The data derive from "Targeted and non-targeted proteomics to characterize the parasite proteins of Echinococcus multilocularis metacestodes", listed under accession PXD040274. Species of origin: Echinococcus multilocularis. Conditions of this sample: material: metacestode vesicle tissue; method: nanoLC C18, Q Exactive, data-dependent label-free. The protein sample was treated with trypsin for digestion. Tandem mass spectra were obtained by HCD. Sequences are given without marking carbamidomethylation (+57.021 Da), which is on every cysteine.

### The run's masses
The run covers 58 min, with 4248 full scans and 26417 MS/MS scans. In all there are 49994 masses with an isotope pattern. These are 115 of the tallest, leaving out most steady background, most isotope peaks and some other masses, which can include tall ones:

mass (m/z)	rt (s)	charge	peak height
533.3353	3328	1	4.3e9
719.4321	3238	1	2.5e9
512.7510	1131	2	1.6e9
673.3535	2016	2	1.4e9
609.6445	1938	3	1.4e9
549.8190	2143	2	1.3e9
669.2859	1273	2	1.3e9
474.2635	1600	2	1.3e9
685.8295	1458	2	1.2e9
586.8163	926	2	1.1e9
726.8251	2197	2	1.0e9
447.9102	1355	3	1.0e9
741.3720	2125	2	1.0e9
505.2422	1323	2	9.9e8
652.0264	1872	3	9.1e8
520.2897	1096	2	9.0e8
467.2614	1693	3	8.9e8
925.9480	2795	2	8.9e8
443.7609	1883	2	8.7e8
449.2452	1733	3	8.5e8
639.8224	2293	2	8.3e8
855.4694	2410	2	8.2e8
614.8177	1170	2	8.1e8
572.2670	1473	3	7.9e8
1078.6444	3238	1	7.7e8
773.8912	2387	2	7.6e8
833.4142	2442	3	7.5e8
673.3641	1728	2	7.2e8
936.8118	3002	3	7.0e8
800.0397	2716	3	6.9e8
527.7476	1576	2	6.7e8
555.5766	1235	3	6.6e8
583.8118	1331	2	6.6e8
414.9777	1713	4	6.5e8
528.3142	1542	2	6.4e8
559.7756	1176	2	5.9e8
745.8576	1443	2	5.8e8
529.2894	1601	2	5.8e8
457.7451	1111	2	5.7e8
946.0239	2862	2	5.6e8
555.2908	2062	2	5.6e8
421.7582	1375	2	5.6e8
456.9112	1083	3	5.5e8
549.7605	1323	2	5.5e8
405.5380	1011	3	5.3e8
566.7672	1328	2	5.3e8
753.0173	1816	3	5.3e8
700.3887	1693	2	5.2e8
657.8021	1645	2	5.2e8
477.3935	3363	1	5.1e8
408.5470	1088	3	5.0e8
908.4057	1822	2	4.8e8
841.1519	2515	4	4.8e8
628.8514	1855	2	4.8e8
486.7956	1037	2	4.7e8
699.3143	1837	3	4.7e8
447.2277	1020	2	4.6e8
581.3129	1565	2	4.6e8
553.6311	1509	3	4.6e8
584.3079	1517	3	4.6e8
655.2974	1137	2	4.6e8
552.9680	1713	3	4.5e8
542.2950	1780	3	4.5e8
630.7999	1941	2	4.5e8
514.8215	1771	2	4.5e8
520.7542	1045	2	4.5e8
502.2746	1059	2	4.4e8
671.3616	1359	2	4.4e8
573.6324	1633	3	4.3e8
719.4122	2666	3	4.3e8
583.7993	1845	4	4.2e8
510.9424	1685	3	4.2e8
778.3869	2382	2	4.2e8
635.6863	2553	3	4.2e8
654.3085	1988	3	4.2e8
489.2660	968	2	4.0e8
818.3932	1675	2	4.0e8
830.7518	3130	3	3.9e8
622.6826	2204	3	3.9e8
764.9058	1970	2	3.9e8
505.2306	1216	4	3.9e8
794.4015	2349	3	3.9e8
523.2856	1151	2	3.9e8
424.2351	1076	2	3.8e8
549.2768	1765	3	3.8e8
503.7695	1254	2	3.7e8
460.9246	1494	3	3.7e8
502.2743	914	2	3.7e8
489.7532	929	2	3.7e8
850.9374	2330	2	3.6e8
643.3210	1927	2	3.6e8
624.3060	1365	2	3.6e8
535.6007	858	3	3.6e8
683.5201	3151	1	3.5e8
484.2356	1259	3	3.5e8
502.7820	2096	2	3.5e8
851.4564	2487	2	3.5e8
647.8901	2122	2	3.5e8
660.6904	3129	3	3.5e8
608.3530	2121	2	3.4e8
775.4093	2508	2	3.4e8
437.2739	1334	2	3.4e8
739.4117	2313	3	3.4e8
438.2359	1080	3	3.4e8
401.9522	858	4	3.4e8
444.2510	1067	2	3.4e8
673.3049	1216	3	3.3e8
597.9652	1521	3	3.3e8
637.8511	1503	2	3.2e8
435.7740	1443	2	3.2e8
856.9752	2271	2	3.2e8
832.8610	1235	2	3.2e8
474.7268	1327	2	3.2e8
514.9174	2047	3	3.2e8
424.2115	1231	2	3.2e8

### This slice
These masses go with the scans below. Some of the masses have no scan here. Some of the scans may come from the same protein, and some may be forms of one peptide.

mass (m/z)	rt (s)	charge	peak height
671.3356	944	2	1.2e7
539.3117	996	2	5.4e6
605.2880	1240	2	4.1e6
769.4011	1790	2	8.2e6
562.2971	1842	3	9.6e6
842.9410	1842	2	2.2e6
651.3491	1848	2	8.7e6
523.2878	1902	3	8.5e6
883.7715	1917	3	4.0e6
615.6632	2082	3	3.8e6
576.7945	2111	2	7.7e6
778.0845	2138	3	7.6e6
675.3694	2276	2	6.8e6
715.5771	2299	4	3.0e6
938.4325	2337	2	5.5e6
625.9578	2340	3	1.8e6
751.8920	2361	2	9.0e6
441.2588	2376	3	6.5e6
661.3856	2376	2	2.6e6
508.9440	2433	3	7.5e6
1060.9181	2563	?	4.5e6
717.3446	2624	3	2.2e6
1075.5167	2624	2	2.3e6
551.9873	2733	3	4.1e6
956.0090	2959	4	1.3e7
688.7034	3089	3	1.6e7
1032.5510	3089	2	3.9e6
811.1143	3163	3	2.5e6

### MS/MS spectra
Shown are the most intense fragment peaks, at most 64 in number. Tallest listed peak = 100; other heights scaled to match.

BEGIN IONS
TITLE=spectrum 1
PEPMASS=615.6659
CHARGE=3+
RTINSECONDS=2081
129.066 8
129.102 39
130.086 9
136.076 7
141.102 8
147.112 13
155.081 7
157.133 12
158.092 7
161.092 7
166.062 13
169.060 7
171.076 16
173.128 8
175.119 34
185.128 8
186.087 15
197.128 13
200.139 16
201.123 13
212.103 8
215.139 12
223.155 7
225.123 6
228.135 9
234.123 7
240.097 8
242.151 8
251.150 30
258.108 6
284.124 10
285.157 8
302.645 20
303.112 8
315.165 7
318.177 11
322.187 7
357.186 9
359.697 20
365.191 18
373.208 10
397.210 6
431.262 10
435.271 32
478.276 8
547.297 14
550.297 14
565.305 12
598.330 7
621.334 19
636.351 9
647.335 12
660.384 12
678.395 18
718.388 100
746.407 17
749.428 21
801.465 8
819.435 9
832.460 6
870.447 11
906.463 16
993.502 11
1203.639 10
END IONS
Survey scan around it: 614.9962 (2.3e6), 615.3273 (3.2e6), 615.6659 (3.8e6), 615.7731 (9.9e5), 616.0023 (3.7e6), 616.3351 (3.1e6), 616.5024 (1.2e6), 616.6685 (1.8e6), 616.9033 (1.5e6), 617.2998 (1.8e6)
Fragment assignments: 157.133 = internal LA-CO | 158.092 = y(1)-NH3 | 173.128 = internal LS-CO | 175.119 = y(1) | 185.128 = internal LA | 200.139 = internal NL-CO | 201.123 = internal LS | 223.155 = a(2) | 228.135 = internal NL | 251.150 = b(2) | 284.124 = internal PAD | 315.165 = internal NLS | 322.187 = y(2) | 359.697 = y(6) 2+ | 365.191 = b(3) | 373.208 = internal SLAT | 397.210 = internal PADI | 435.271 = y(3) | 478.276 = b(4) | 547.297 = b(5)-H2O | 550.297 = y(4) | 565.305 = b(5) | 621.334 = y(5) | 660.384 = b(6)-H2O | 678.395 = b(6) | 718.388 = y(6) | 749.428 = b(7) | 819.435 = y(7) | 832.460 = b(8)-H2O | 906.463 = y(8) | 993.502 = y(9)
Potential peptides:
1) IHNLSLATSSTPADIFR selected as M+2 99%

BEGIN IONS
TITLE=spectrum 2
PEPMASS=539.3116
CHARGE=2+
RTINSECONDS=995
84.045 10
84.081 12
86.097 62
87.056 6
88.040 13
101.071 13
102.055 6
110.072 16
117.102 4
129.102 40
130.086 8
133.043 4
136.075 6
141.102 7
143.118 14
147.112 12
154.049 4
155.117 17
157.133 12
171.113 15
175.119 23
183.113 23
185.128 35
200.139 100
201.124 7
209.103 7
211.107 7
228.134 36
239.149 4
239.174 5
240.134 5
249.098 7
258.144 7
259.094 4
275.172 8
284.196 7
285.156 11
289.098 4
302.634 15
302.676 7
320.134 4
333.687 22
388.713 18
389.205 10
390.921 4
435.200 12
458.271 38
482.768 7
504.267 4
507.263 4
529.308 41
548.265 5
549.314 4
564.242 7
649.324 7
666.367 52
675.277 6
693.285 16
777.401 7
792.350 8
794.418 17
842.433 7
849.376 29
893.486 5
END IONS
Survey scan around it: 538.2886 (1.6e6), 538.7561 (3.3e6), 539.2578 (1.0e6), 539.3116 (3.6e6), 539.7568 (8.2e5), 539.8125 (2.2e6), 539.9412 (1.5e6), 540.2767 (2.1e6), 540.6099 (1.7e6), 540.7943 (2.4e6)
Fragment assignments: 84.045 = Q-NH3 immonium | 86.097 = L/I immonium | 101.071 = Q immonium | 110.072 = H immonium | 143.118 = internal AV-CO | 157.133 = a(2) | 171.113 = internal AV | 175.119 = y(1) | 185.128 = b(2) | 209.103 = internal HA | 284.196 = b(3) | 333.687 = y(6) 2+ | 388.713 = y(7)-H2O 2+ | 389.205 = y(7)-NH3 2+ | 458.271 = y(4) | 482.768 = y(9) 2+ | 529.308 = y(5) | 549.314 = b(5) | 666.367 = y(6) | 777.401 = y(7)-NH3 | 794.418 = y(7) | 893.486 = y(8)
Potential peptides:
1) LAVQHAPVSR 99%
Looks chimeric with: NLGVEECQK [z=2] - 147.112 = y(1) | 228.134 = b(2) | 275.172 = y(2) | 285.156 = b(3) | 435.200 = y(3) | 564.242 = y(4) | 693.285 = y(5) | 792.350 = y(6) | 849.376 = y(7)

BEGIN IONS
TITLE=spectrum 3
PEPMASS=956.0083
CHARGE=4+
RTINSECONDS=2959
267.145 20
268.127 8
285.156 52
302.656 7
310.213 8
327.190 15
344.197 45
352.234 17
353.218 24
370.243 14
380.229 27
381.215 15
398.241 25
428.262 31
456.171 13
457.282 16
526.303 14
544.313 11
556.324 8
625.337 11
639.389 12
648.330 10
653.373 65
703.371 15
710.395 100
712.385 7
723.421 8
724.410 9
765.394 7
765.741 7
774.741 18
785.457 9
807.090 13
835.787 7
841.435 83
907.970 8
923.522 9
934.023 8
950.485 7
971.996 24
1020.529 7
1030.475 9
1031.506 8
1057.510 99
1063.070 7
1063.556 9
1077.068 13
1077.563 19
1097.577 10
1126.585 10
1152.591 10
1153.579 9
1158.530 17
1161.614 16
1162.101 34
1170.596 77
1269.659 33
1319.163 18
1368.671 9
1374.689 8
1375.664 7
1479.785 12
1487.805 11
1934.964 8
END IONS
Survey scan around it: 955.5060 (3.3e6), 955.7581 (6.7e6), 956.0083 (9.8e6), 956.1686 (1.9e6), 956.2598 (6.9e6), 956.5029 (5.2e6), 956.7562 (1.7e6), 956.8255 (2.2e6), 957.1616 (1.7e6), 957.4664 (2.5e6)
Fragment assignments: 267.145 = b(3)-H2O | 268.127 = b(3)-NH3 | 285.156 = b(3) | 310.213 = internal PLV | 327.190 = y(6) 2+ | 344.197 = internal PFV | 370.243 = a(4) | 380.229 = b(4)-H2O | 381.215 = b(4)-NH3 | 398.241 = b(4) | 428.262 = y(4) | 456.171 = internal PDDQ | 457.282 = internal LPFV | 544.313 = internal PFVLS | 556.324 = y(5) | 625.337 = b(6)-NH3 | 653.373 = y(6) | 703.371 = internal PFAHLH | 710.395 = y(7) | 723.421 = b(7)-H2O | 724.410 = b(7)-NH3 | 841.435 = y(8) | 934.023 = b(17)-H2O 2+ | 1057.510 = y(10) | 1097.577 = b(20)-H2O 2+ | 1152.591 = y(11)-H2O | 1161.614 = b(21)-H2O 2+ | 1162.101 = b(21)-NH3 2+ | 1170.596 = y(11) | 1269.659 = y(12) | 1319.163 = y(24) 2+ | 1374.689 = y(25)-NH3 2+ | 1934.964 = y(18)
Potential peptides:
1) QVGLPFVLSIQPFAHLHPDDQPLVLTDMGPQGPVR selected as M+2 90%

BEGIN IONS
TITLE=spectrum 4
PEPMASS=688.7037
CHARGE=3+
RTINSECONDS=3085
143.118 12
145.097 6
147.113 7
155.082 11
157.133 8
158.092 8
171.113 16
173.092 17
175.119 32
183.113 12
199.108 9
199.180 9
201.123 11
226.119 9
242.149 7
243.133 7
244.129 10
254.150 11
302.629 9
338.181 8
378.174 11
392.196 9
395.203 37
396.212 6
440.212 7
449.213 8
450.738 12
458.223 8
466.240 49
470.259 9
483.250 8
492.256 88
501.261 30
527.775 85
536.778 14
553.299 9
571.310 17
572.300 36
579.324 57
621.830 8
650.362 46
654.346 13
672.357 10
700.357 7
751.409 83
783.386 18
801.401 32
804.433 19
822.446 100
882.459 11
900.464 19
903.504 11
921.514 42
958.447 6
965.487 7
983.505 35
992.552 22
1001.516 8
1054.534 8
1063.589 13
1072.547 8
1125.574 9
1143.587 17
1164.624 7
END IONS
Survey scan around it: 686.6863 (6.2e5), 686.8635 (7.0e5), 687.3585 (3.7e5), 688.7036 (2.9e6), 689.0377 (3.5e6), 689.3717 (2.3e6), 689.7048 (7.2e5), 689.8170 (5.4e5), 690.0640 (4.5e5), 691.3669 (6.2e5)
Fragment assignments: 145.097 = internal TA-CO | 155.082 = internal TA-H2O | 158.092 = y(1)-NH3 | 171.113 = a(2) | 173.092 = internal TA | 175.119 = y(1) | 183.113 = internal VT-H2O | 199.108 = b(2) | 201.123 = internal VT | 226.119 = internal TAA-H2O | 242.149 = internal AAV | 244.129 = internal TAA | 338.181 = y(2) | 378.174 = y(3)-NH3 | 395.203 = y(3) | 440.212 = b(5)-H2O | 449.213 = y(4)-NH3 | 458.223 = b(5) | 466.240 = y(4) | 470.259 = internal PSTAL | 553.299 = b(6)-H2O | 571.310 = b(6) | 579.324 = y(5) | 650.362 = y(6) | 654.346 = b(7)-H2O | 672.357 = b(7) | 751.409 = y(7) | 783.386 = b(8)-H2O | 801.401 = b(8) | 804.433 = y(8)-H2O | 822.446 = y(8) | 882.459 = b(9)-H2O | 900.464 = b(9) | 903.504 = y(9)-H2O | 921.514 = y(9) | 983.505 = b(10)-H2O | 992.552 = y(10) | 1001.516 = b(10) | 1054.534 = b(11)-H2O | 1063.589 = y(11) | 1072.547 = b(11) | 1125.574 = b(12)-H2O | 1143.587 = b(12)
Potential peptides:
1) TPSTALTEVTAAVATALAGYR 95%

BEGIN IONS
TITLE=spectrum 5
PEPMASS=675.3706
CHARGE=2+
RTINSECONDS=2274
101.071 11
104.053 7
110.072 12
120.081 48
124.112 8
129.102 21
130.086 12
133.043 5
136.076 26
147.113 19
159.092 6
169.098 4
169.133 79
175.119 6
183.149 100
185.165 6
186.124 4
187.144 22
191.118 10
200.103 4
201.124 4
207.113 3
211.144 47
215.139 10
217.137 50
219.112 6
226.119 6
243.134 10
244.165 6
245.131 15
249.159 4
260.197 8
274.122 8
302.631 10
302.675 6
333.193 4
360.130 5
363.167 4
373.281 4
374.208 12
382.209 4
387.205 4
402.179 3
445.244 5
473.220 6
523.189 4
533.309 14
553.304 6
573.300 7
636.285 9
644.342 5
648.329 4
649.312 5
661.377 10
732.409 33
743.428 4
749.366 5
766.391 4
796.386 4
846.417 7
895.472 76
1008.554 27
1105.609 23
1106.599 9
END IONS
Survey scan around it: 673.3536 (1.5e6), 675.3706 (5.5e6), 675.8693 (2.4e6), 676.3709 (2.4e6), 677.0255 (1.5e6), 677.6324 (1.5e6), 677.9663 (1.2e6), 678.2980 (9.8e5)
Fragment assignments: 101.071 = Q immonium | 104.053 = M immonium | 129.102 = y(1)-H2O | 130.086 = y(1)-NH3 | 133.043 = C(cam) immonium | 136.076 = Y immonium | 147.113 = y(1) | 217.137 = a(2) | 245.131 = b(2) | 260.197 = y(2) | 363.167 = internal YAQ | 373.281 = y(3) | 374.208 = internal PLY | 387.205 = internal CLI | 402.179 = internal QCL | 445.244 = internal PLYA | 473.220 = internal AQCL | 533.309 = y(4) | 553.304 = y(9) 2+ | 573.300 = internal PLYAQ | 644.342 = y(5)-NH3 | 661.377 = y(5) | 732.409 = y(6) | 895.472 = y(7) | 1008.554 = y(8) | 1105.609 = y(9)
Potential peptides:
1) LMPLYAQCLIK 99%

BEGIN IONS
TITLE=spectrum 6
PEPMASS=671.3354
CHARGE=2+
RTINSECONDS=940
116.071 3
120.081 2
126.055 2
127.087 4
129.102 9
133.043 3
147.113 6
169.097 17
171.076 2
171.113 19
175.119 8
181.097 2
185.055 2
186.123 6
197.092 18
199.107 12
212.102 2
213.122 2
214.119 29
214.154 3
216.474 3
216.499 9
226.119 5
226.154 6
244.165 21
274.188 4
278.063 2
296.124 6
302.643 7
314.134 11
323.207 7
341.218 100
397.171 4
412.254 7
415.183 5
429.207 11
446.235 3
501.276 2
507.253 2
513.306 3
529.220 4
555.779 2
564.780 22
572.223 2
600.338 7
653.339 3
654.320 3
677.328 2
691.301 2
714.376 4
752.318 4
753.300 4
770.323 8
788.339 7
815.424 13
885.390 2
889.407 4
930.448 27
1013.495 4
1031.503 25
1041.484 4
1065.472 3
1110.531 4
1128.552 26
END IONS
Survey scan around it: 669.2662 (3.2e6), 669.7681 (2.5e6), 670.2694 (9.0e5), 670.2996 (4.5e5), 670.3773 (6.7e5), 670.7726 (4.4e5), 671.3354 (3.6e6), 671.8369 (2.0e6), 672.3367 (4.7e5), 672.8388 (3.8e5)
Fragment assignments: 129.102 = y(1)-H2O | 147.113 = y(1) | 169.097 = internal AP | 171.113 = internal PT-CO | 181.097 = internal PT-H2O | 186.123 = a(2) | 197.092 = b(2)-NH3 | 199.107 = internal PT | 212.102 = internal NP | 214.119 = b(2) | 226.154 = y(2)-H2O | 244.165 = y(2) | 296.124 = internal PTD-H2O | 314.134 = internal PTD | 323.207 = y(3)-H2O | 341.218 = y(3) | 412.254 = y(4) | 415.183 = internal PTDT | 507.253 = y(10)-H2O 2+ | 513.306 = y(5) | 555.779 = y(11)-H2O 2+ | 564.780 = y(11) 2+ | 600.338 = y(6) | 714.376 = y(7) | 815.424 = y(8) | 930.448 = y(9) | 1013.495 = y(10)-H2O | 1031.503 = y(10) | 1110.531 = y(11)-H2O | 1128.552 = y(11)
Potential peptides:
1) VNPTDTNSTAPPK 99%

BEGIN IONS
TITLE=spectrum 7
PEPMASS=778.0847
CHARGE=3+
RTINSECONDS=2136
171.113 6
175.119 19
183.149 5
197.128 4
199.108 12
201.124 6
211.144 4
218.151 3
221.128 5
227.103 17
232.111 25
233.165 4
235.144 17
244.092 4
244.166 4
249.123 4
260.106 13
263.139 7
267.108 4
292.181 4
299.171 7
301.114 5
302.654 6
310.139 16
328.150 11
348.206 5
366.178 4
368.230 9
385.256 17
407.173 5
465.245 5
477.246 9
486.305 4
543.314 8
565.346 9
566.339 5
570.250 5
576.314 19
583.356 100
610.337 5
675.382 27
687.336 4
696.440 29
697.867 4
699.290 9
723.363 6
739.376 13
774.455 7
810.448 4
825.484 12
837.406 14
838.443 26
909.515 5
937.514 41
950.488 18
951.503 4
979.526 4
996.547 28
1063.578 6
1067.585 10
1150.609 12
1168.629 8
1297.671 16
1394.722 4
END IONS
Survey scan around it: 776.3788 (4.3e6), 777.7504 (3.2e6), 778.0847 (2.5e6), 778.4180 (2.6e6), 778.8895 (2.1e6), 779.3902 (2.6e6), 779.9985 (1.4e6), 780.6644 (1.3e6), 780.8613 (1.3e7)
Fragment assignments: 171.113 = internal PT-CO | 175.119 = y(1) | 183.149 = internal PL-CO | 197.128 = internal VP | 199.108 = internal PT | 211.144 = internal PL | 227.103 = internal PE | 235.144 = a(2) | 244.092 = internal NE | 263.139 = b(2) | 267.108 = internal HE | 292.181 = y(5) 2+ | 301.114 = internal GNE | 310.139 = internal PET-H2O | 328.150 = internal PET | 366.178 = internal HEV | 368.230 = y(3)-NH3 | 385.256 = y(3) | 465.245 = internal HEVV | 477.246 = internal PLHE | 486.305 = y(4) | 565.346 = y(5)-H2O | 570.250 = internal PETAGN | 576.314 = internal PLHEV | 583.356 = y(5) | 610.337 = b(5) | 675.382 = internal PLHEVV | 696.440 = y(6) | 697.867 = y(13) 2+ | 739.376 = b(6) | 810.448 = a(7) | 825.484 = y(7) | 838.443 = b(7) | 909.515 = a(8) | 937.514 = b(8) | 979.526 = y(9)-NH3 | 996.547 = y(9) | 1067.585 = y(10) | 1168.629 = y(11) | 1297.671 = y(12) | 1394.722 = y(13)
Potential peptides:
1) VYPLHEVVPETAGNELPTPIR selected as M+1 99%

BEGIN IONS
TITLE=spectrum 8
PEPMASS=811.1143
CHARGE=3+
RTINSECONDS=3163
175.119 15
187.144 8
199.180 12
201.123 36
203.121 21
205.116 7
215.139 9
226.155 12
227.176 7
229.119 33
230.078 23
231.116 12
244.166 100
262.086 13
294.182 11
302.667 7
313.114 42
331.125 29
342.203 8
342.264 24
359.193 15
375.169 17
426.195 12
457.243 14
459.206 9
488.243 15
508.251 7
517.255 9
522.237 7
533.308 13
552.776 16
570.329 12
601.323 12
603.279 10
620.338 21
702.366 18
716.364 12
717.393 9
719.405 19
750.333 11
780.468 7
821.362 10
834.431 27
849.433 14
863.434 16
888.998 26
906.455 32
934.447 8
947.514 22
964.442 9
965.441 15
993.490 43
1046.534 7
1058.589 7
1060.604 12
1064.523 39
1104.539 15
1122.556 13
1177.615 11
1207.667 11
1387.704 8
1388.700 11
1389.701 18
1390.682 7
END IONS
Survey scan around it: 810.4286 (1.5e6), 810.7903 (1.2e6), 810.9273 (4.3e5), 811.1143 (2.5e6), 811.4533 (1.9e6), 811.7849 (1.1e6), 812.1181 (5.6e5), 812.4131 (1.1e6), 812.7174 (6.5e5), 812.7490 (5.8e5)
Fragment assignments: 175.119 = y(1) | 230.078 = b(2) | 294.182 = internal PPV | 313.114 = b(3)-H2O | 331.125 = b(3) | 342.203 = internal LLD | 359.193 = internal VSAT | 426.195 = b(4)-H2O | 457.243 = internal PPVY | 533.308 = y(5) | 570.329 = internal PPVYI | 620.338 = y(6) | 717.393 = internal PPVYIF | 719.405 = y(7) | 834.431 = y(8) | 888.998 = y(16) 2+ | 947.514 = b(9) | 1060.604 = y(10) | 1207.667 = y(11)
Potential peptides:
1) DNTLPLPPVYIFLLDVSATSVR selected as M+1 99%

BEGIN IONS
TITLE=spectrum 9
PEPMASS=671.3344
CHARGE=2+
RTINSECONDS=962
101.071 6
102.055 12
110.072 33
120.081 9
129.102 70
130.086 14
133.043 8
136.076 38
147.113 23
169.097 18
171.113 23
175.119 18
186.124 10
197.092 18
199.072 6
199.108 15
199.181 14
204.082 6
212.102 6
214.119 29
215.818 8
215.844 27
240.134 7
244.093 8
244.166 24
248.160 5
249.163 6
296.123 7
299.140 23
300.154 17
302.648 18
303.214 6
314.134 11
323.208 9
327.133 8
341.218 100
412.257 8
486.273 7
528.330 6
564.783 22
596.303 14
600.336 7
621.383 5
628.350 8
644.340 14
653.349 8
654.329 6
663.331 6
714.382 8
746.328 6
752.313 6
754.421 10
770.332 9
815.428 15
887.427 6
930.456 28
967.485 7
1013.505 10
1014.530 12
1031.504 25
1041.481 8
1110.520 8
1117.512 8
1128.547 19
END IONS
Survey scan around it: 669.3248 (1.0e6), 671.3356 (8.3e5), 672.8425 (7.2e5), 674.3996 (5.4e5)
Same precursor as scan 6 and at about the same time. The peaks in common include scan 6's y(4), y(6), y(7), y(8), y(9), y(10), y(11) and y(11) 2+.
Fragment assignments: 129.102 = y(1)-H2O | 130.086 = y(1)-NH3 | 147.113 = y(1) | 186.124 = a(2) | 197.092 = b(2)-NH3 | 214.119 = b(2) | 244.166 = y(2) | 296.123 = internal PTD-H2O | 314.134 = internal PTD | 323.208 = y(3)-H2O | 341.218 = y(3) | 412.257 = y(4) | 564.783 = y(11) 2+ | 600.336 = y(6) | 714.382 = y(7) | 815.428 = y(8) | 930.456 = y(9) | 1031.504 = y(10) | 1128.547 = y(11)
Potential peptides:
1) VNPTDTNSTAPPK 99%

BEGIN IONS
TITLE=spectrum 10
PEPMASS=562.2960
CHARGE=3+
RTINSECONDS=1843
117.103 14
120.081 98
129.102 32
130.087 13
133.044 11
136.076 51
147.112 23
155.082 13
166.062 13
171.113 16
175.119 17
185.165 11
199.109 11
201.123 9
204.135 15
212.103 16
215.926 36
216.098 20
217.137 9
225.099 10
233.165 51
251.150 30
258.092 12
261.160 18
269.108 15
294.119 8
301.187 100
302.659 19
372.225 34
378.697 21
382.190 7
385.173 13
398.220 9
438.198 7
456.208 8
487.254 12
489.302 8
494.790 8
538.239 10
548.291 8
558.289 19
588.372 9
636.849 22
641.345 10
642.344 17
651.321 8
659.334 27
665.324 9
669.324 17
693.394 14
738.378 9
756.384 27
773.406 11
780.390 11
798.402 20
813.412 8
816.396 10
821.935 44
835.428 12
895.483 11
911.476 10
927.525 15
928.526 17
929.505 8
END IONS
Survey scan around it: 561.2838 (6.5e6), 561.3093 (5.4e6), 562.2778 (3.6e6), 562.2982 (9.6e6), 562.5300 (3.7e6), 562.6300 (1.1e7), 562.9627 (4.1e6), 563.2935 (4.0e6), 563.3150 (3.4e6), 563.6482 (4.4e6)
Fragment assignments: 120.081 = F immonium | 129.102 = y(1)-H2O | 130.087 = y(1)-NH3 | 147.112 = y(1) | 155.082 = internal PG | 171.113 = internal PT-CO | 199.109 = internal PT | 201.123 = internal SL | 204.135 = y(2) | 225.099 = internal HS | 233.165 = a(2) | 261.160 = b(2) | 269.108 = internal MH | 301.187 = y(3) | 372.225 = y(4) | 378.697 = y(8) 2+ | 382.190 = internal IMH | 385.173 = internal PTAD | 456.208 = internal PTADA | 487.254 = y(5) | 558.289 = y(6) | 642.344 = b(5) | 659.334 = y(7) | 738.378 = y(8)-H2O | 756.384 = y(8) | 798.402 = b(7)-H2O | 816.396 = b(7) | 911.476 = b(8)-H2O
Potential peptides:
1) LFIMHSSLPTADAPGK 99%

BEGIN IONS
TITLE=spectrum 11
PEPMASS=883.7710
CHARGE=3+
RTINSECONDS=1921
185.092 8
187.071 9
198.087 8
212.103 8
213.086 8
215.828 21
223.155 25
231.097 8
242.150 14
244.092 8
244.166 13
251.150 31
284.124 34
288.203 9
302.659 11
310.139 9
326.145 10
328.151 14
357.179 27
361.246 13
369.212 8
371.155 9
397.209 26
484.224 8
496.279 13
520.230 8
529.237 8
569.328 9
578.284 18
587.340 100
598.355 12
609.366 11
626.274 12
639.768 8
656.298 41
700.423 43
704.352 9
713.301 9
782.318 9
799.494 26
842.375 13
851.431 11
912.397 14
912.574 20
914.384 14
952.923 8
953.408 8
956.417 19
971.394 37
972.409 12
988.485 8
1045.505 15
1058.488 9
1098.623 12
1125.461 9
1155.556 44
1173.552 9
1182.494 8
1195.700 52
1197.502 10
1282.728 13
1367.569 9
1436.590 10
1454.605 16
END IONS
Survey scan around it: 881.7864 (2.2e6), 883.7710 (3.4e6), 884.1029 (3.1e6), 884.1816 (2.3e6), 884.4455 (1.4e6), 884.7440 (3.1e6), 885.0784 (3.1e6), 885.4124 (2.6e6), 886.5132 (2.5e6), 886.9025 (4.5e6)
Fragment assignments: 185.092 = internal SP | 187.071 = internal GE | 212.103 = internal GGP | 213.086 = internal ET-H2O | 223.155 = a(2) | 231.097 = internal ET | 251.150 = b(2) | 284.124 = internal PGE | 310.139 = internal PET-H2O | 326.145 = internal PGGGG | 328.151 = internal PET | 361.246 = y(3) | 371.155 = internal SPGE | 397.209 = internal PGEL | 496.279 = internal PGELV | 569.328 = y(5)-H2O | 587.340 = y(5) | 598.355 = y(11) 2+ | 626.274 = b(5) | 639.768 = b(15)-H2O 2+ | 700.423 = y(6) | 713.301 = b(6) | 782.318 = b(7)-H2O | 799.494 = y(7) | 912.574 = y(8) | 914.384 = b(9) | 971.394 = b(10) | 1098.623 = y(10) | 1125.461 = b(12) | 1182.494 = b(13) | 1195.700 = y(11) | 1282.728 = y(12) | 1367.569 = b(16) | 1436.590 = b(17)-H2O | 1454.605 = b(17)
Potential peptides:
1) HLCTNSSGGGPGGGGASPGELVLPETIK 99%

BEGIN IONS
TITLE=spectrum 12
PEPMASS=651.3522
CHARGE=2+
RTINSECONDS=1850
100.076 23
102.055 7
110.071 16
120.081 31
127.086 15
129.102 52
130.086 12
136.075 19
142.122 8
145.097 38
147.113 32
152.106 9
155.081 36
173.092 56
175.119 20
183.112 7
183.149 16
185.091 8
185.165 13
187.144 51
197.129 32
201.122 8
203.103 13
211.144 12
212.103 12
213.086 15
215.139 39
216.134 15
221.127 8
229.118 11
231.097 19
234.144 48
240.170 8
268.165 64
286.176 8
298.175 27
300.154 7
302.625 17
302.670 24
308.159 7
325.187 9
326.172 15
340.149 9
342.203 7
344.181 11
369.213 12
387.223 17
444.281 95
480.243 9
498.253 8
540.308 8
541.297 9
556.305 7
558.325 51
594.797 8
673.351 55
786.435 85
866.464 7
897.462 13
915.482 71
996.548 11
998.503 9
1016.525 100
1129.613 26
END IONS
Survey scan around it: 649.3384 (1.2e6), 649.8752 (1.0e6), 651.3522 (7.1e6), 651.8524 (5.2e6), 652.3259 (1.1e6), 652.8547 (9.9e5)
Fragment assignments: 102.055 = E immonium | 129.102 = y(1)-H2O | 130.086 = y(1)-NH3 | 145.097 = a(2) | 147.113 = y(1) | 155.081 = b(2)-H2O | 173.092 = b(2) | 183.112 = internal LS-H2O | 183.149 = internal PL-CO | 187.144 = internal TL-CO | 197.129 = internal TL-H2O | 201.122 = internal LS | 203.103 = internal TE-CO | 211.144 = internal PL | 212.103 = internal NP | 213.086 = internal TE-H2O | 215.139 = internal TL | 216.134 = y(2)-H2O | 229.118 = internal LD | 231.097 = internal TE | 234.144 = y(2) | 268.165 = b(3)-H2O | 286.176 = b(3) | 298.175 = internal PLS | 325.187 = internal NPL | 326.172 = internal LTE-H2O | 344.181 = internal LTE | 369.213 = b(4)-H2O | 387.223 = b(4) | 444.281 = y(4) | 498.253 = b(5)-H2O | 540.308 = y(5)-H2O | 541.297 = y(5)-NH3 | 556.305 = y(10)-H2O 2+ | 558.325 = y(5) | 673.351 = y(6) | 786.435 = y(7) | 897.462 = y(8)-H2O | 915.482 = y(8) | 1016.525 = y(9) | 1129.613 = y(10)
Potential peptides:
1) ATLTELDNPLSK 99%

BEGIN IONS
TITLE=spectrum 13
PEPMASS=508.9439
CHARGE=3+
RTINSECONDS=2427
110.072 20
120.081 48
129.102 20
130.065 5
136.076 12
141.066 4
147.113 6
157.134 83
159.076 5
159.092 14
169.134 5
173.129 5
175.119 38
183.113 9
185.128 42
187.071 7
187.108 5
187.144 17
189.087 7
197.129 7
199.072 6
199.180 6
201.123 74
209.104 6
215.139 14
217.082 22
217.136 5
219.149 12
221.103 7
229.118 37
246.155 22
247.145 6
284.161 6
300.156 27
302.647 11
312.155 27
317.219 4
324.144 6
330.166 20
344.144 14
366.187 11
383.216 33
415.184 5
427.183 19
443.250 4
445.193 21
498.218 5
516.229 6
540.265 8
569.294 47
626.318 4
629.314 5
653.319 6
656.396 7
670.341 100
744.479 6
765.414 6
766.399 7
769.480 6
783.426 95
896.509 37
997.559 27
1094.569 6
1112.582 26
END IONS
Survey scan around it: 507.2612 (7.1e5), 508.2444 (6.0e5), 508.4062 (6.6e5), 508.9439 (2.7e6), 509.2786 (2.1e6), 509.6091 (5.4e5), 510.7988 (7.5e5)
Fragment assignments: 110.072 = H immonium | 157.134 = a(2) | 159.076 = internal AD-CO | 159.092 = W immonium | 175.119 = y(1) | 185.128 = b(2) | 187.071 = internal AD | 187.144 = internal TL-CO | 189.087 = internal DT-CO | 197.129 = internal TL-H2O | 199.072 = internal DT-H2O | 201.123 = internal DL-CO | 209.104 = internal HA | 215.139 = internal TL | 217.082 = internal DT | 229.118 = internal DL | 246.155 = y(2) | 300.156 = b(3) | 312.155 = internal LDT-H2O | 324.144 = internal WH | 330.166 = internal LDT | 344.144 = internal DLD | 366.187 = y(3)-NH3 | 383.216 = y(3) | 415.184 = internal ADLD | 443.250 = internal LDTL | 445.193 = internal DLDT | 569.294 = y(4) | 629.314 = b(6) | 653.319 = y(5)-NH3 | 670.341 = y(5) | 765.414 = y(6)-H2O | 766.399 = y(6)-NH3 | 783.426 = y(6) | 896.509 = y(7) | 997.559 = y(8) | 1094.569 = y(9)-H2O | 1112.582 = y(9)
Potential peptides:
1) LADLDTLLTWHAR 99%

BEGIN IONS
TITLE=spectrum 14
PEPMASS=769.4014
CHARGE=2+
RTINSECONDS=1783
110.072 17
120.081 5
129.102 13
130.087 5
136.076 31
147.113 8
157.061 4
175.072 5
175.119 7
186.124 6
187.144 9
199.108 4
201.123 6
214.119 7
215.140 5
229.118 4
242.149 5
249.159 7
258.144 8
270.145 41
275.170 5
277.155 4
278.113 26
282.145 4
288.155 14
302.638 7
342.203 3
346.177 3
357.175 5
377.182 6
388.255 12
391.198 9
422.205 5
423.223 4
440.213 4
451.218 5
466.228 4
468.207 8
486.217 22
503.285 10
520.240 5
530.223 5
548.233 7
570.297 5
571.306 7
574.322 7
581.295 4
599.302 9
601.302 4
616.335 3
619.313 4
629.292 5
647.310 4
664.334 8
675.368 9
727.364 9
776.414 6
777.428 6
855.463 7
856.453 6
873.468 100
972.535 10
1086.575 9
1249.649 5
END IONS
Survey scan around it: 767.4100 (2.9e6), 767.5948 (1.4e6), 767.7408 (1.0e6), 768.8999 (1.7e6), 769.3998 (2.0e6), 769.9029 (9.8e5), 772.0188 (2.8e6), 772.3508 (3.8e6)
Fragment assignments: 129.102 = y(1)-H2O | 130.087 = y(1)-NH3 | 136.076 = Y immonium | 147.113 = y(1) | 157.061 = b(2)-H2O | 175.072 = b(2) | 186.124 = internal NV-CO | 199.108 = internal PT | 201.123 = internal SL | 214.119 = internal NV | 229.118 = internal DL | 242.149 = internal LQ | 249.159 = internal LY-CO | 258.144 = y(2)-NH3 | 270.145 = b(3)-H2O | 275.170 = y(2) | 277.155 = internal LY | 278.113 = internal YN | 288.155 = b(3) | 357.175 = internal DLQ | 377.182 = internal YNV | 388.255 = y(3) | 391.198 = internal LYN | 423.223 = a(4) | 451.218 = b(4) | 486.217 = internal PTTAD | 503.285 = y(4) | 548.233 = b(5)-NH3 | 574.322 = y(5) | 599.302 = internal PTTADL | 647.310 = b(6)-NH3 | 664.334 = b(6) | 675.368 = y(6) | 776.414 = y(7) | 855.463 = y(8)-H2O | 873.468 = y(8) | 972.535 = y(9) | 1086.575 = y(10) | 1249.649 = y(11)
Potential peptides:
1) SSLYNVPTTADLQK selected as M+1 99%

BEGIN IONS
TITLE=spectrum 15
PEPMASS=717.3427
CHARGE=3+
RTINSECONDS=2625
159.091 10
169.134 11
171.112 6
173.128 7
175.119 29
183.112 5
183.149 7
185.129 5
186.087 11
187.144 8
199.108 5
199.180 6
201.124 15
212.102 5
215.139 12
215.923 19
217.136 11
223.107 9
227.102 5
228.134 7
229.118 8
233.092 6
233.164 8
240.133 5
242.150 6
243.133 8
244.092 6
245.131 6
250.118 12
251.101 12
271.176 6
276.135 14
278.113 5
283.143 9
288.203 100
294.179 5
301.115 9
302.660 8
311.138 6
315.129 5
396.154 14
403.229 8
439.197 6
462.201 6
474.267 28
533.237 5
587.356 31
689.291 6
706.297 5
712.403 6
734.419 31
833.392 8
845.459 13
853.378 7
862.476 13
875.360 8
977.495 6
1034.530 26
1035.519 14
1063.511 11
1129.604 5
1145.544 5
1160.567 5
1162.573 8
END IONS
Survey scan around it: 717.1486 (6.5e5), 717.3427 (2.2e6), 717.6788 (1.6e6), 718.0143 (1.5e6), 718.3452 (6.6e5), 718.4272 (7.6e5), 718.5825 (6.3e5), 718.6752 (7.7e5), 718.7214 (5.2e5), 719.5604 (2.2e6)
Fragment assignments: 175.119 = y(1) | 185.129 = internal IA | 186.087 = internal QG | 201.124 = internal DL-CO | 223.107 = a(2) | 229.118 = internal DL | 233.092 = b(2)-H2O | 242.150 = internal LQ | 244.092 = internal DQ | 251.101 = b(2) | 271.176 = y(2)-NH3 | 276.135 = internal FQ | 283.143 = internal YF-CO | 288.203 = y(2) | 294.179 = y(5) 2+ | 301.115 = internal QGD | 311.138 = internal YF | 315.129 = internal QAD | 396.154 = b(3)-H2O | 403.229 = y(3) | 439.197 = internal YFQ | 462.201 = internal FQAD | 474.267 = y(4) | 587.356 = y(5) | 689.291 = b(5) | 734.419 = y(6) | 845.459 = y(7)-NH3 | 862.476 = y(7) | 875.360 = b(7) | 977.495 = y(8) | 1034.530 = y(9) | 1145.544 = y(10)-NH3 | 1162.573 = y(10)
Potential peptides:
1) YSYFQADLQGDQFIADLR 99%

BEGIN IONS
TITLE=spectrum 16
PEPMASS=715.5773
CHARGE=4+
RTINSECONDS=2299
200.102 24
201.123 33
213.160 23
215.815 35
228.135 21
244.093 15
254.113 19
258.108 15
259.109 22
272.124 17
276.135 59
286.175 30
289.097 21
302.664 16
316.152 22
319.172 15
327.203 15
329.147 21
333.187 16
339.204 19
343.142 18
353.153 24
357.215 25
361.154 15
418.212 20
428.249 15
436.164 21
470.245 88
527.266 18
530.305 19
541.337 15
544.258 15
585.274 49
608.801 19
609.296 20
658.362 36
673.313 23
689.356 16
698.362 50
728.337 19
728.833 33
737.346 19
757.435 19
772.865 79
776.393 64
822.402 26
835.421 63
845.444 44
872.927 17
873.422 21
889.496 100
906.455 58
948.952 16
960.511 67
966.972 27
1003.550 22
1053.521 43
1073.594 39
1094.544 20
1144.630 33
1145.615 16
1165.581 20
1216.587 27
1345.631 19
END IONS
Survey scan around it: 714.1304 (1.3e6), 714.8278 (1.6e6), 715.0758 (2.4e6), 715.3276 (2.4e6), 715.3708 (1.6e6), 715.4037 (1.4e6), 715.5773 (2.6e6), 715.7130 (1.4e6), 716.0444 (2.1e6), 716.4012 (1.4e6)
Fragment assignments: 200.102 = internal AQ | 201.123 = internal SL | 258.108 = internal QE | 259.109 = b(2)-NH3 | 276.135 = b(2) | 289.097 = internal QC | 329.147 = internal AQE | 333.187 = y(3) | 343.142 = internal CSL-H2O | 361.154 = internal CSL | 418.212 = y(7) 2+ | 436.164 = b(3) | 470.245 = y(4) | 527.266 = y(9) 2+ | 585.274 = y(5) | 608.801 = y(10) 2+ | 609.296 = y(10) 2+ isotope | 673.313 = y(11) 2+ | 698.362 = y(6) | 728.337 = y(12)-H2O 2+ | 728.833 = y(12)-NH3 2+ | 737.346 = y(12) 2+ | 772.865 = y(13) 2+ | 822.402 = y(14) 2+ | 835.421 = y(7) | 872.927 = y(15) 2+ | 873.422 = y(15) 2+ isotope | 906.455 = y(8) | 966.972 = y(17) 2+ | 1053.521 = y(9) | 1216.587 = y(10) | 1345.631 = y(11)
Potential peptides:
1) FQCSLCGASTTVAQEYFAHLDHTGR selected as M+3 99%

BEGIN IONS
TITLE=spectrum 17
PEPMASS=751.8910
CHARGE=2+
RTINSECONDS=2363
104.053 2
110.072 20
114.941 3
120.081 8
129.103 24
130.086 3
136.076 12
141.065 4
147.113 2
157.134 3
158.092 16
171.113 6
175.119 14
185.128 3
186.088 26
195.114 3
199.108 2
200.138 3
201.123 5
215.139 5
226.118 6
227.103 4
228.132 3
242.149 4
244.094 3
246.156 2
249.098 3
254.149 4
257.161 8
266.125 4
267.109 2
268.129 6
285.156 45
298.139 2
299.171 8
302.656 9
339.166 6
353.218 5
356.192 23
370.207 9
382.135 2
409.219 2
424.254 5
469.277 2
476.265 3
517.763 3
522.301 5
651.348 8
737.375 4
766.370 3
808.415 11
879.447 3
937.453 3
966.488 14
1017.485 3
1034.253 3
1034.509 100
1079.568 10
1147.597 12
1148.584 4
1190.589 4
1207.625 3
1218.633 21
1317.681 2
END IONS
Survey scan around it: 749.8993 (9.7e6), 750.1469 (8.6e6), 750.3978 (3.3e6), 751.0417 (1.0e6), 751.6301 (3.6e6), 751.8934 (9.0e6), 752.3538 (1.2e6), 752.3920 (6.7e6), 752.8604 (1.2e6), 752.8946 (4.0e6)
Fragment assignments: 104.053 = M immonium | 120.081 = F immonium | 157.134 = internal AL-CO | 158.092 = a(2) | 171.113 = internal AV | 175.119 = y(1) | 185.128 = internal AL | 186.088 = b(2) | 199.108 = internal PE-CO | 227.103 = internal PE | 242.149 = internal AVA | 257.161 = a(3) | 268.129 = b(3)-NH3 | 285.156 = b(3) | 298.139 = internal PEA | 339.166 = b(4)-NH3 | 356.192 = b(4) | 469.277 = b(5) | 476.265 = y(4) | 517.763 = y(9) 2+ | 737.375 = y(6) | 808.415 = y(7) | 937.453 = y(8) | 1017.485 = y(9)-NH3 | 1034.509 = y(9) | 1147.597 = y(10) | 1218.633 = y(11)
Potential peptides:
1) NAVALPEAFNAVMR 99%

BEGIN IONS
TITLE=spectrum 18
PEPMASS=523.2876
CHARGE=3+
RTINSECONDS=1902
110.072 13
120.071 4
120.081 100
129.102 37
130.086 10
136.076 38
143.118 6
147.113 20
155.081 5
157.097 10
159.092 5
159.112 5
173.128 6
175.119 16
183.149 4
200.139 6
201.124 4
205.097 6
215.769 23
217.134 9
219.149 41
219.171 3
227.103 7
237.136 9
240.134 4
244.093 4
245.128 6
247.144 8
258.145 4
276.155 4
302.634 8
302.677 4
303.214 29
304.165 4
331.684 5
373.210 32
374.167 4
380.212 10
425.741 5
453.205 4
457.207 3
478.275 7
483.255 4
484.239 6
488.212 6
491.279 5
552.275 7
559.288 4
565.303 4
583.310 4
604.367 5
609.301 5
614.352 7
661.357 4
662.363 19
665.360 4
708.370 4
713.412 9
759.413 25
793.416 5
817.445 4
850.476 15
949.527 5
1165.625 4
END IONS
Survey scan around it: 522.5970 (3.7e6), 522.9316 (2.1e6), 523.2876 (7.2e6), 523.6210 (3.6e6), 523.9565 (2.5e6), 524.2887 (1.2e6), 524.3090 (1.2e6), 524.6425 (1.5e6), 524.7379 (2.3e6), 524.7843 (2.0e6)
Fragment assignments: 110.072 = H immonium | 120.081 = F immonium | 129.102 = y(1)-H2O | 130.086 = y(1)-NH3 | 147.113 = y(1) | 157.097 = internal GV | 173.128 = internal VT-CO | 201.124 = internal VT | 205.097 = internal FG | 219.149 = a(2) | 227.103 = internal PE | 237.136 = internal VH | 247.144 = b(2) | 258.145 = y(2)-H2O | 276.155 = y(2) | 304.165 = b(3) | 373.210 = y(3) | 425.741 = y(7) 2+ | 453.205 = internal TDVH | 478.275 = internal HVLQ | 483.255 = y(4)-H2O | 484.239 = y(4)-NH3 | 583.310 = y(10) 2+ | 614.352 = y(5) | 661.357 = y(12) 2+ | 713.412 = y(6) | 850.476 = y(7) | 1165.625 = y(10)
Potential peptides:
1) VFGVTDVHVLQPEK 99%

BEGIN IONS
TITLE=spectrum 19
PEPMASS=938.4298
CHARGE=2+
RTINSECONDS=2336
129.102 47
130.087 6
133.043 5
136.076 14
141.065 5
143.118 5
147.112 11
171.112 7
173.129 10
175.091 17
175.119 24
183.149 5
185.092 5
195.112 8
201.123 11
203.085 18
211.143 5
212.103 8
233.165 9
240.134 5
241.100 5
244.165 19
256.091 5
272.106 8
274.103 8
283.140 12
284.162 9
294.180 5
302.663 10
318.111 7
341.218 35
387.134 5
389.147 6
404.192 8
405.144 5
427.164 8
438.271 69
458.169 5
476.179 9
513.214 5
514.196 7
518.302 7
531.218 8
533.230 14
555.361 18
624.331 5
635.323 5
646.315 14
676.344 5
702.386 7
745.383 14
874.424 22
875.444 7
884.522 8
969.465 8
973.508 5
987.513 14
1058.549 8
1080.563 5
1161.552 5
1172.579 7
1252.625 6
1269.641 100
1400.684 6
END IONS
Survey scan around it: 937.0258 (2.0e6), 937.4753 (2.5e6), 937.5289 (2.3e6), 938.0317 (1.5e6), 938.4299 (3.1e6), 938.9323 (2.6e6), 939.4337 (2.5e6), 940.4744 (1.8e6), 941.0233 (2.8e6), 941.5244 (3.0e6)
Fragment assignments: 175.091 = a(2) | 175.119 = y(1) | 203.085 = b(2) | 256.091 = internal ADS-H2O | 274.103 = internal ADS | 283.140 = internal PNA | 318.111 = internal MAD | 389.147 = b(4) | 404.192 = y(3) | 405.144 = internal MADS | 458.169 = b(5)-H2O | 476.179 = b(5) | 533.230 = y(4) | 624.331 = internal PNAIEV | 635.323 = y(11) 2+ | 646.315 = y(5) | 745.383 = y(6) | 874.424 = y(7) | 987.513 = y(8) | 1058.549 = y(9) | 1172.579 = y(10) | 1252.625 = y(11)-NH3 | 1269.641 = y(11) | 1400.684 = y(12)
Potential peptides:
1) AMADSMPNAIEVIENDR 99%

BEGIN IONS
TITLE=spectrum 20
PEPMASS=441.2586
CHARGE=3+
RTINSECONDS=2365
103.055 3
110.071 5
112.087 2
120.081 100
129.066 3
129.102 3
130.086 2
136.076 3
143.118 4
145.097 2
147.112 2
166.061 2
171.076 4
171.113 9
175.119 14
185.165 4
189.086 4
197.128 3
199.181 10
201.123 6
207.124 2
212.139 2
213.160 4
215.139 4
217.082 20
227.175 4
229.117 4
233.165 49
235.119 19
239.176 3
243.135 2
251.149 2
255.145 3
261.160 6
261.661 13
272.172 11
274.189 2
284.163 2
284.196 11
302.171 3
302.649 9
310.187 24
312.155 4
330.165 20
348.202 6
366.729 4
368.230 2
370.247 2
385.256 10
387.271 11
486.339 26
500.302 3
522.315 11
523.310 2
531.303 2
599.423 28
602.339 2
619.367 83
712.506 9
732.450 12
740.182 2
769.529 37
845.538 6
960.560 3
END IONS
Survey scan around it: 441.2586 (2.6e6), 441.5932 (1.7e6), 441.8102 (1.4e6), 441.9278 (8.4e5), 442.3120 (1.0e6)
Fragment assignments: 110.071 = H immonium | 112.087 = R-NH3 immonium | 120.081 = F immonium | 175.119 = y(1) | 189.086 = internal TD-CO | 197.128 = internal IT-H2O | 199.181 = internal IL-CO | 201.123 = internal DI-CO | 207.124 = internal PH-CO | 215.139 = internal IT | 217.082 = internal TD | 227.175 = internal IL | 229.117 = internal DI | 233.165 = a(2) | 235.119 = internal PH | 251.149 = internal HL | 255.145 = y(2)-NH3 | 261.160 = b(2) | 261.661 = y(4) 2+ | 272.172 = y(2) | 310.187 = y(5) 2+ | 312.155 = internal ITD-H2O | 330.165 = internal ITD | 348.202 = internal LPH | 366.729 = y(6) 2+ | 368.230 = y(3)-NH3 | 385.256 = y(3) | 522.315 = y(4) | 531.303 = y(9) 2+ | 602.339 = y(5)-NH3 | 619.367 = y(5) | 732.450 = y(6) | 845.538 = y(7) | 960.560 = y(8)
Potential peptides:
1) FITDILPHLPR 99%
Looks chimeric with: IGLLVLVR [z=2] - 171.113 = b(2) | 274.189 = y(2) | 284.196 = b(3) | 387.271 = y(3) | 486.339 = y(4) | 599.423 = y(5) | 712.506 = y(6) | 769.529 = y(7)

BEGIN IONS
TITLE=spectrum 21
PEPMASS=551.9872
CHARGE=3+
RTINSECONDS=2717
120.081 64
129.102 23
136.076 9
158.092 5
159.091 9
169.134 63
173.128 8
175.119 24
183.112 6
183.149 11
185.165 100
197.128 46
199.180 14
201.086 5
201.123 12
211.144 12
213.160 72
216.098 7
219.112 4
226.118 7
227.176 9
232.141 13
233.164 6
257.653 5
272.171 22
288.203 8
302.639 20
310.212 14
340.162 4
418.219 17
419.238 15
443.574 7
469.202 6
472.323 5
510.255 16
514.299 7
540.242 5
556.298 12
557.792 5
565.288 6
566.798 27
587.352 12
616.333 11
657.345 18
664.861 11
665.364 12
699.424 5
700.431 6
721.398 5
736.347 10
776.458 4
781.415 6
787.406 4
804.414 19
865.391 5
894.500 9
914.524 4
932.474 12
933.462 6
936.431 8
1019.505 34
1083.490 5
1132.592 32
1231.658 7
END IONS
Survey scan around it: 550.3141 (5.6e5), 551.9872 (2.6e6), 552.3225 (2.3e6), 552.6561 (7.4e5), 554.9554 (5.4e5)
Fragment assignments: 120.081 = F immonium | 158.092 = y(1)-NH3 | 169.134 = internal PV-CO | 173.128 = internal LS-CO | 175.119 = y(1) | 183.112 = internal LS-H2O | 183.149 = internal LP-CO | 185.165 = a(2) | 197.128 = internal PV | 201.123 = internal LS | 211.144 = internal LP | 213.160 = b(2) | 216.098 = internal SQ | 272.171 = y(2) | 310.212 = internal VLP | 419.238 = y(3) | 443.574 = y(11) 3+ | 510.255 = y(8) 2+ | 556.298 = y(4) | 557.792 = y(9)-H2O 2+ | 566.798 = y(9) 2+ | 616.333 = y(10) 2+ | 657.345 = y(5) | 664.861 = y(11) 2+ | 665.364 = y(11) 2+ isotope | 721.398 = y(12) 2+ | 804.414 = y(6) | 932.474 = y(7) | 1019.505 = y(8) | 1132.592 = y(9) | 1231.658 = y(10)
Potential peptides:
1) LVLPVLSQFTHFPR 99%
Looks chimeric with: KIPQNEAIIIFAEGNFWGR [z=4] - 232.141 = y(2) | 418.219 = y(3) | 565.288 = y(4) | 736.347 = y(6) | 781.415 = b(7) | 865.391 = y(7) | 894.500 = b(8) | 936.431 = y(8)

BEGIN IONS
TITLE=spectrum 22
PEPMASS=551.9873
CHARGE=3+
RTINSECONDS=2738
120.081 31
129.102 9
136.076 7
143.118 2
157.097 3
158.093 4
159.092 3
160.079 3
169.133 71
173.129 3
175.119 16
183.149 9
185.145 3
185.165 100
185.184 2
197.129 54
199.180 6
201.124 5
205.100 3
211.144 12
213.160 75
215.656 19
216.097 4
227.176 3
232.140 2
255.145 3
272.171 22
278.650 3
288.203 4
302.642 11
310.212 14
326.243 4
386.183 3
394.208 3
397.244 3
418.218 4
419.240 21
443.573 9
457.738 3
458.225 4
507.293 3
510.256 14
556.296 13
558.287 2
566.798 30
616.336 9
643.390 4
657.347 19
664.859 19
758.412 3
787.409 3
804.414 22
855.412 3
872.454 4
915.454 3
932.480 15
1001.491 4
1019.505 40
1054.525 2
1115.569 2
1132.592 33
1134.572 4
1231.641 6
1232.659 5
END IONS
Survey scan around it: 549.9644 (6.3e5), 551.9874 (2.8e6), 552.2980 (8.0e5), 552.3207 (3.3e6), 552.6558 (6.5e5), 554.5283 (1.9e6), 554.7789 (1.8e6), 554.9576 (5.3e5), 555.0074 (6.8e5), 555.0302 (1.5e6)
The same precursor as scan 21 and at about the same time. Shared peaks include scan 21's y(7), y(8), y(8) 2+, y(9), y(9) 2+, y(10) 2+, y(11) 2+ and y(11) 3+.
Fragment assignments: 120.081 = F immonium | 158.093 = y(1)-NH3 | 169.133 = internal PV-CO | 173.129 = internal LS-CO | 175.119 = y(1) | 183.149 = internal LP-CO | 185.165 = a(2) | 197.129 = internal PV | 201.124 = internal LS | 211.144 = internal LP | 213.160 = b(2) | 216.097 = internal SQ | 255.145 = y(2)-NH3 | 272.171 = y(2) | 278.650 = y(4) 2+ | 310.212 = internal VLP | 326.243 = b(3) | 386.183 = internal FTH | 397.244 = internal PVLS | 419.240 = y(3) | 443.573 = y(11) 3+ | 457.738 = y(7)-H2O 2+ | 458.225 = y(7)-NH3 2+ | 510.256 = y(8) 2+ | 556.296 = y(4) | 558.287 = y(9)-NH3 2+ | 566.798 = y(9) 2+ | 616.336 = y(10) 2+ | 657.347 = y(5) | 664.859 = y(11) 2+ | 804.414 = y(6) | 915.454 = y(7)-NH3 | 932.480 = y(7) | 1001.491 = y(8)-H2O | 1019.505 = y(8) | 1115.569 = y(9)-NH3 | 1132.592 = y(9)
Potential peptides:
1) LVLPVLSQFTHFPR 99%

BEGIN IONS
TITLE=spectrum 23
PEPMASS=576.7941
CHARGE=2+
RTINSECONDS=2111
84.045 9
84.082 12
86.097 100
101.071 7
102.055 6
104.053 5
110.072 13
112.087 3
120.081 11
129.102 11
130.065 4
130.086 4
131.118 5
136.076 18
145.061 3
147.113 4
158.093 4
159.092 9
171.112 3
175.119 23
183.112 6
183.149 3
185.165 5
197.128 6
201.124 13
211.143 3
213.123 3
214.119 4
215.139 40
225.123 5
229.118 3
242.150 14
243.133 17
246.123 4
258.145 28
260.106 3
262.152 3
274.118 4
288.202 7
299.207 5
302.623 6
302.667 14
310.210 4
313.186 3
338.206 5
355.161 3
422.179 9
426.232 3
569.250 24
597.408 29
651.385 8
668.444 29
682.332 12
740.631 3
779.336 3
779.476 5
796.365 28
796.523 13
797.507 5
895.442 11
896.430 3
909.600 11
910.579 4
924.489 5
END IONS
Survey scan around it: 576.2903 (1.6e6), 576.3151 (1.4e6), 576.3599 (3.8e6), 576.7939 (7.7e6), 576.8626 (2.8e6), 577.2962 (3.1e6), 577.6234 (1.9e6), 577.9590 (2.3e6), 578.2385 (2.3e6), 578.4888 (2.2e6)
Fragment assignments: 86.097 = L/I immonium | 112.087 = R-NH3 immonium | 120.081 = F immonium | 145.061 = b(2) | 158.093 = y(1)-NH3 | 175.119 = y(1) | 258.145 = b(3) | 262.152 = y(2) | 422.179 = y(3) | 569.250 = y(4) | 682.332 = y(5) | 779.336 = y(6)-NH3 | 796.365 = y(6) | 895.442 = y(7)
Potential peptides:
1) SGLVNLFCSR 99%

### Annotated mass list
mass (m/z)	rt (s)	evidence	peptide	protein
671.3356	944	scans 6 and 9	VNPTDTNSTAPPK	Protein transport protein sec24c (A0A068YNR7)
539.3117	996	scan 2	LAVQHAPVSR	Protein transport protein sec24c (A0A068YNR7)
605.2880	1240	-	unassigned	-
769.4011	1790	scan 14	SSLYNVPTTADLQK selected as M+1	Protein transport protein sec24c (A0A068YNR7)
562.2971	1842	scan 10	LFIMHSSLPTADAPGK	Protein transport protein sec24c (A0A068YNR7)
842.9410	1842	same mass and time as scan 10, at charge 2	LFIMHSSLPTADAPGK	Protein transport protein sec24c (A0A068YNR7)
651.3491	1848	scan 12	ATLTELDNPLSK	Protein transport protein sec24c (A0A068YNR7)
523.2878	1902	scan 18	VFGVTDVHVLQPEK	Protein transport protein sec24c (A0A068YNR7)
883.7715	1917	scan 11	HLCTNSSGGGPGGGGASPGELVLPETIK	Protein transport protein sec24c (A0A068YNR7)
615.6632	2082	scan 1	IHNLSLATSSTPADIFR selected as M+2	Protein transport protein sec24c (A0A068YNR7)
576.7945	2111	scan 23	SGLVNLFCSR	Protein transport protein sec24c (A0A068YNR7)
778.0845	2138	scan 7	VYPLHEVVPETAGNELPTPIR selected as M+1	Protein transport protein sec24c (A0A068YNR7)
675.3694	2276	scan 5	LMPLYAQCLIK	Protein transport protein sec24c (A0A068YNR7)
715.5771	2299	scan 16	FQCSLCGASTTVAQEYFAHLDHTGR selected as M+3	Protein transport protein sec24c (A0A068YNR7)
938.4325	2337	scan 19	AMADSMPNAIEVIENDR	Protein transport protein sec24c (A0A068YNR7)
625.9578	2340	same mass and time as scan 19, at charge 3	AMADSMPNAIEVIENDR	Protein transport protein sec24c (A0A068YNR7)
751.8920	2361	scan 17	NAVALPEAFNAVMR	Protein transport protein sec24c (A0A068YNR7)
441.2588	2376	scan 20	FITDILPHLPR	Protein transport protein sec24c (A0A068YNR7)
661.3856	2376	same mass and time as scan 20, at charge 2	FITDILPHLPR	Protein transport protein sec24c (A0A068YNR7)
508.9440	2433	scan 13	LADLDTLLTWHAR	Protein transport protein sec24c (A0A068YNR7)
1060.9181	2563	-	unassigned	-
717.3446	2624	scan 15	YSYFQADLQGDQFIADLR	Protein transport protein sec24c (A0A068YNR7)
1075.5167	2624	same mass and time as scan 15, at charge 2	YSYFQADLQGDQFIADLR	Protein transport protein sec24c (A0A068YNR7)
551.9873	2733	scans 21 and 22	LVLPVLSQFTHFPR	Protein transport protein sec24c (A0A068YNR7)
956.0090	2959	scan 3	QVGLPFVLSIQPFAHLHPDDQPLVLTDMGPQGPVR selected as M+2	Protein transport protein sec24c (A0A068YNR7)
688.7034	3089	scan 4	TPSTALTEVTAAVATALAGYR	Protein transport protein sec24c (A0A068YNR7)
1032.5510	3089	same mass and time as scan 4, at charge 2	TPSTALTEVTAAVATALAGYR	Protein transport protein sec24c (A0A068YNR7)
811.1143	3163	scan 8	DNTLPLPPVYIFLLDVSATSVR selected as M+1	Protein transport protein sec24c (A0A068YNR7)

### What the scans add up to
- Scans 1, 2, 3, 4, 5, 6, 7, 8, 9, 10, 11, 12, 13, 14, 15, 16, 17, 18, 19, 20, 21, 22 and 23: 21 peptides of Protein transport protein sec24c (EmuJ_001144800, A0A068YNR7). These scans cover residues 187-203, 245-293, 314-338, 364-406, 443-455, 534-549, 618-649, 719-818, 856-876, 912-937 and 942-955 of its 1001 residues.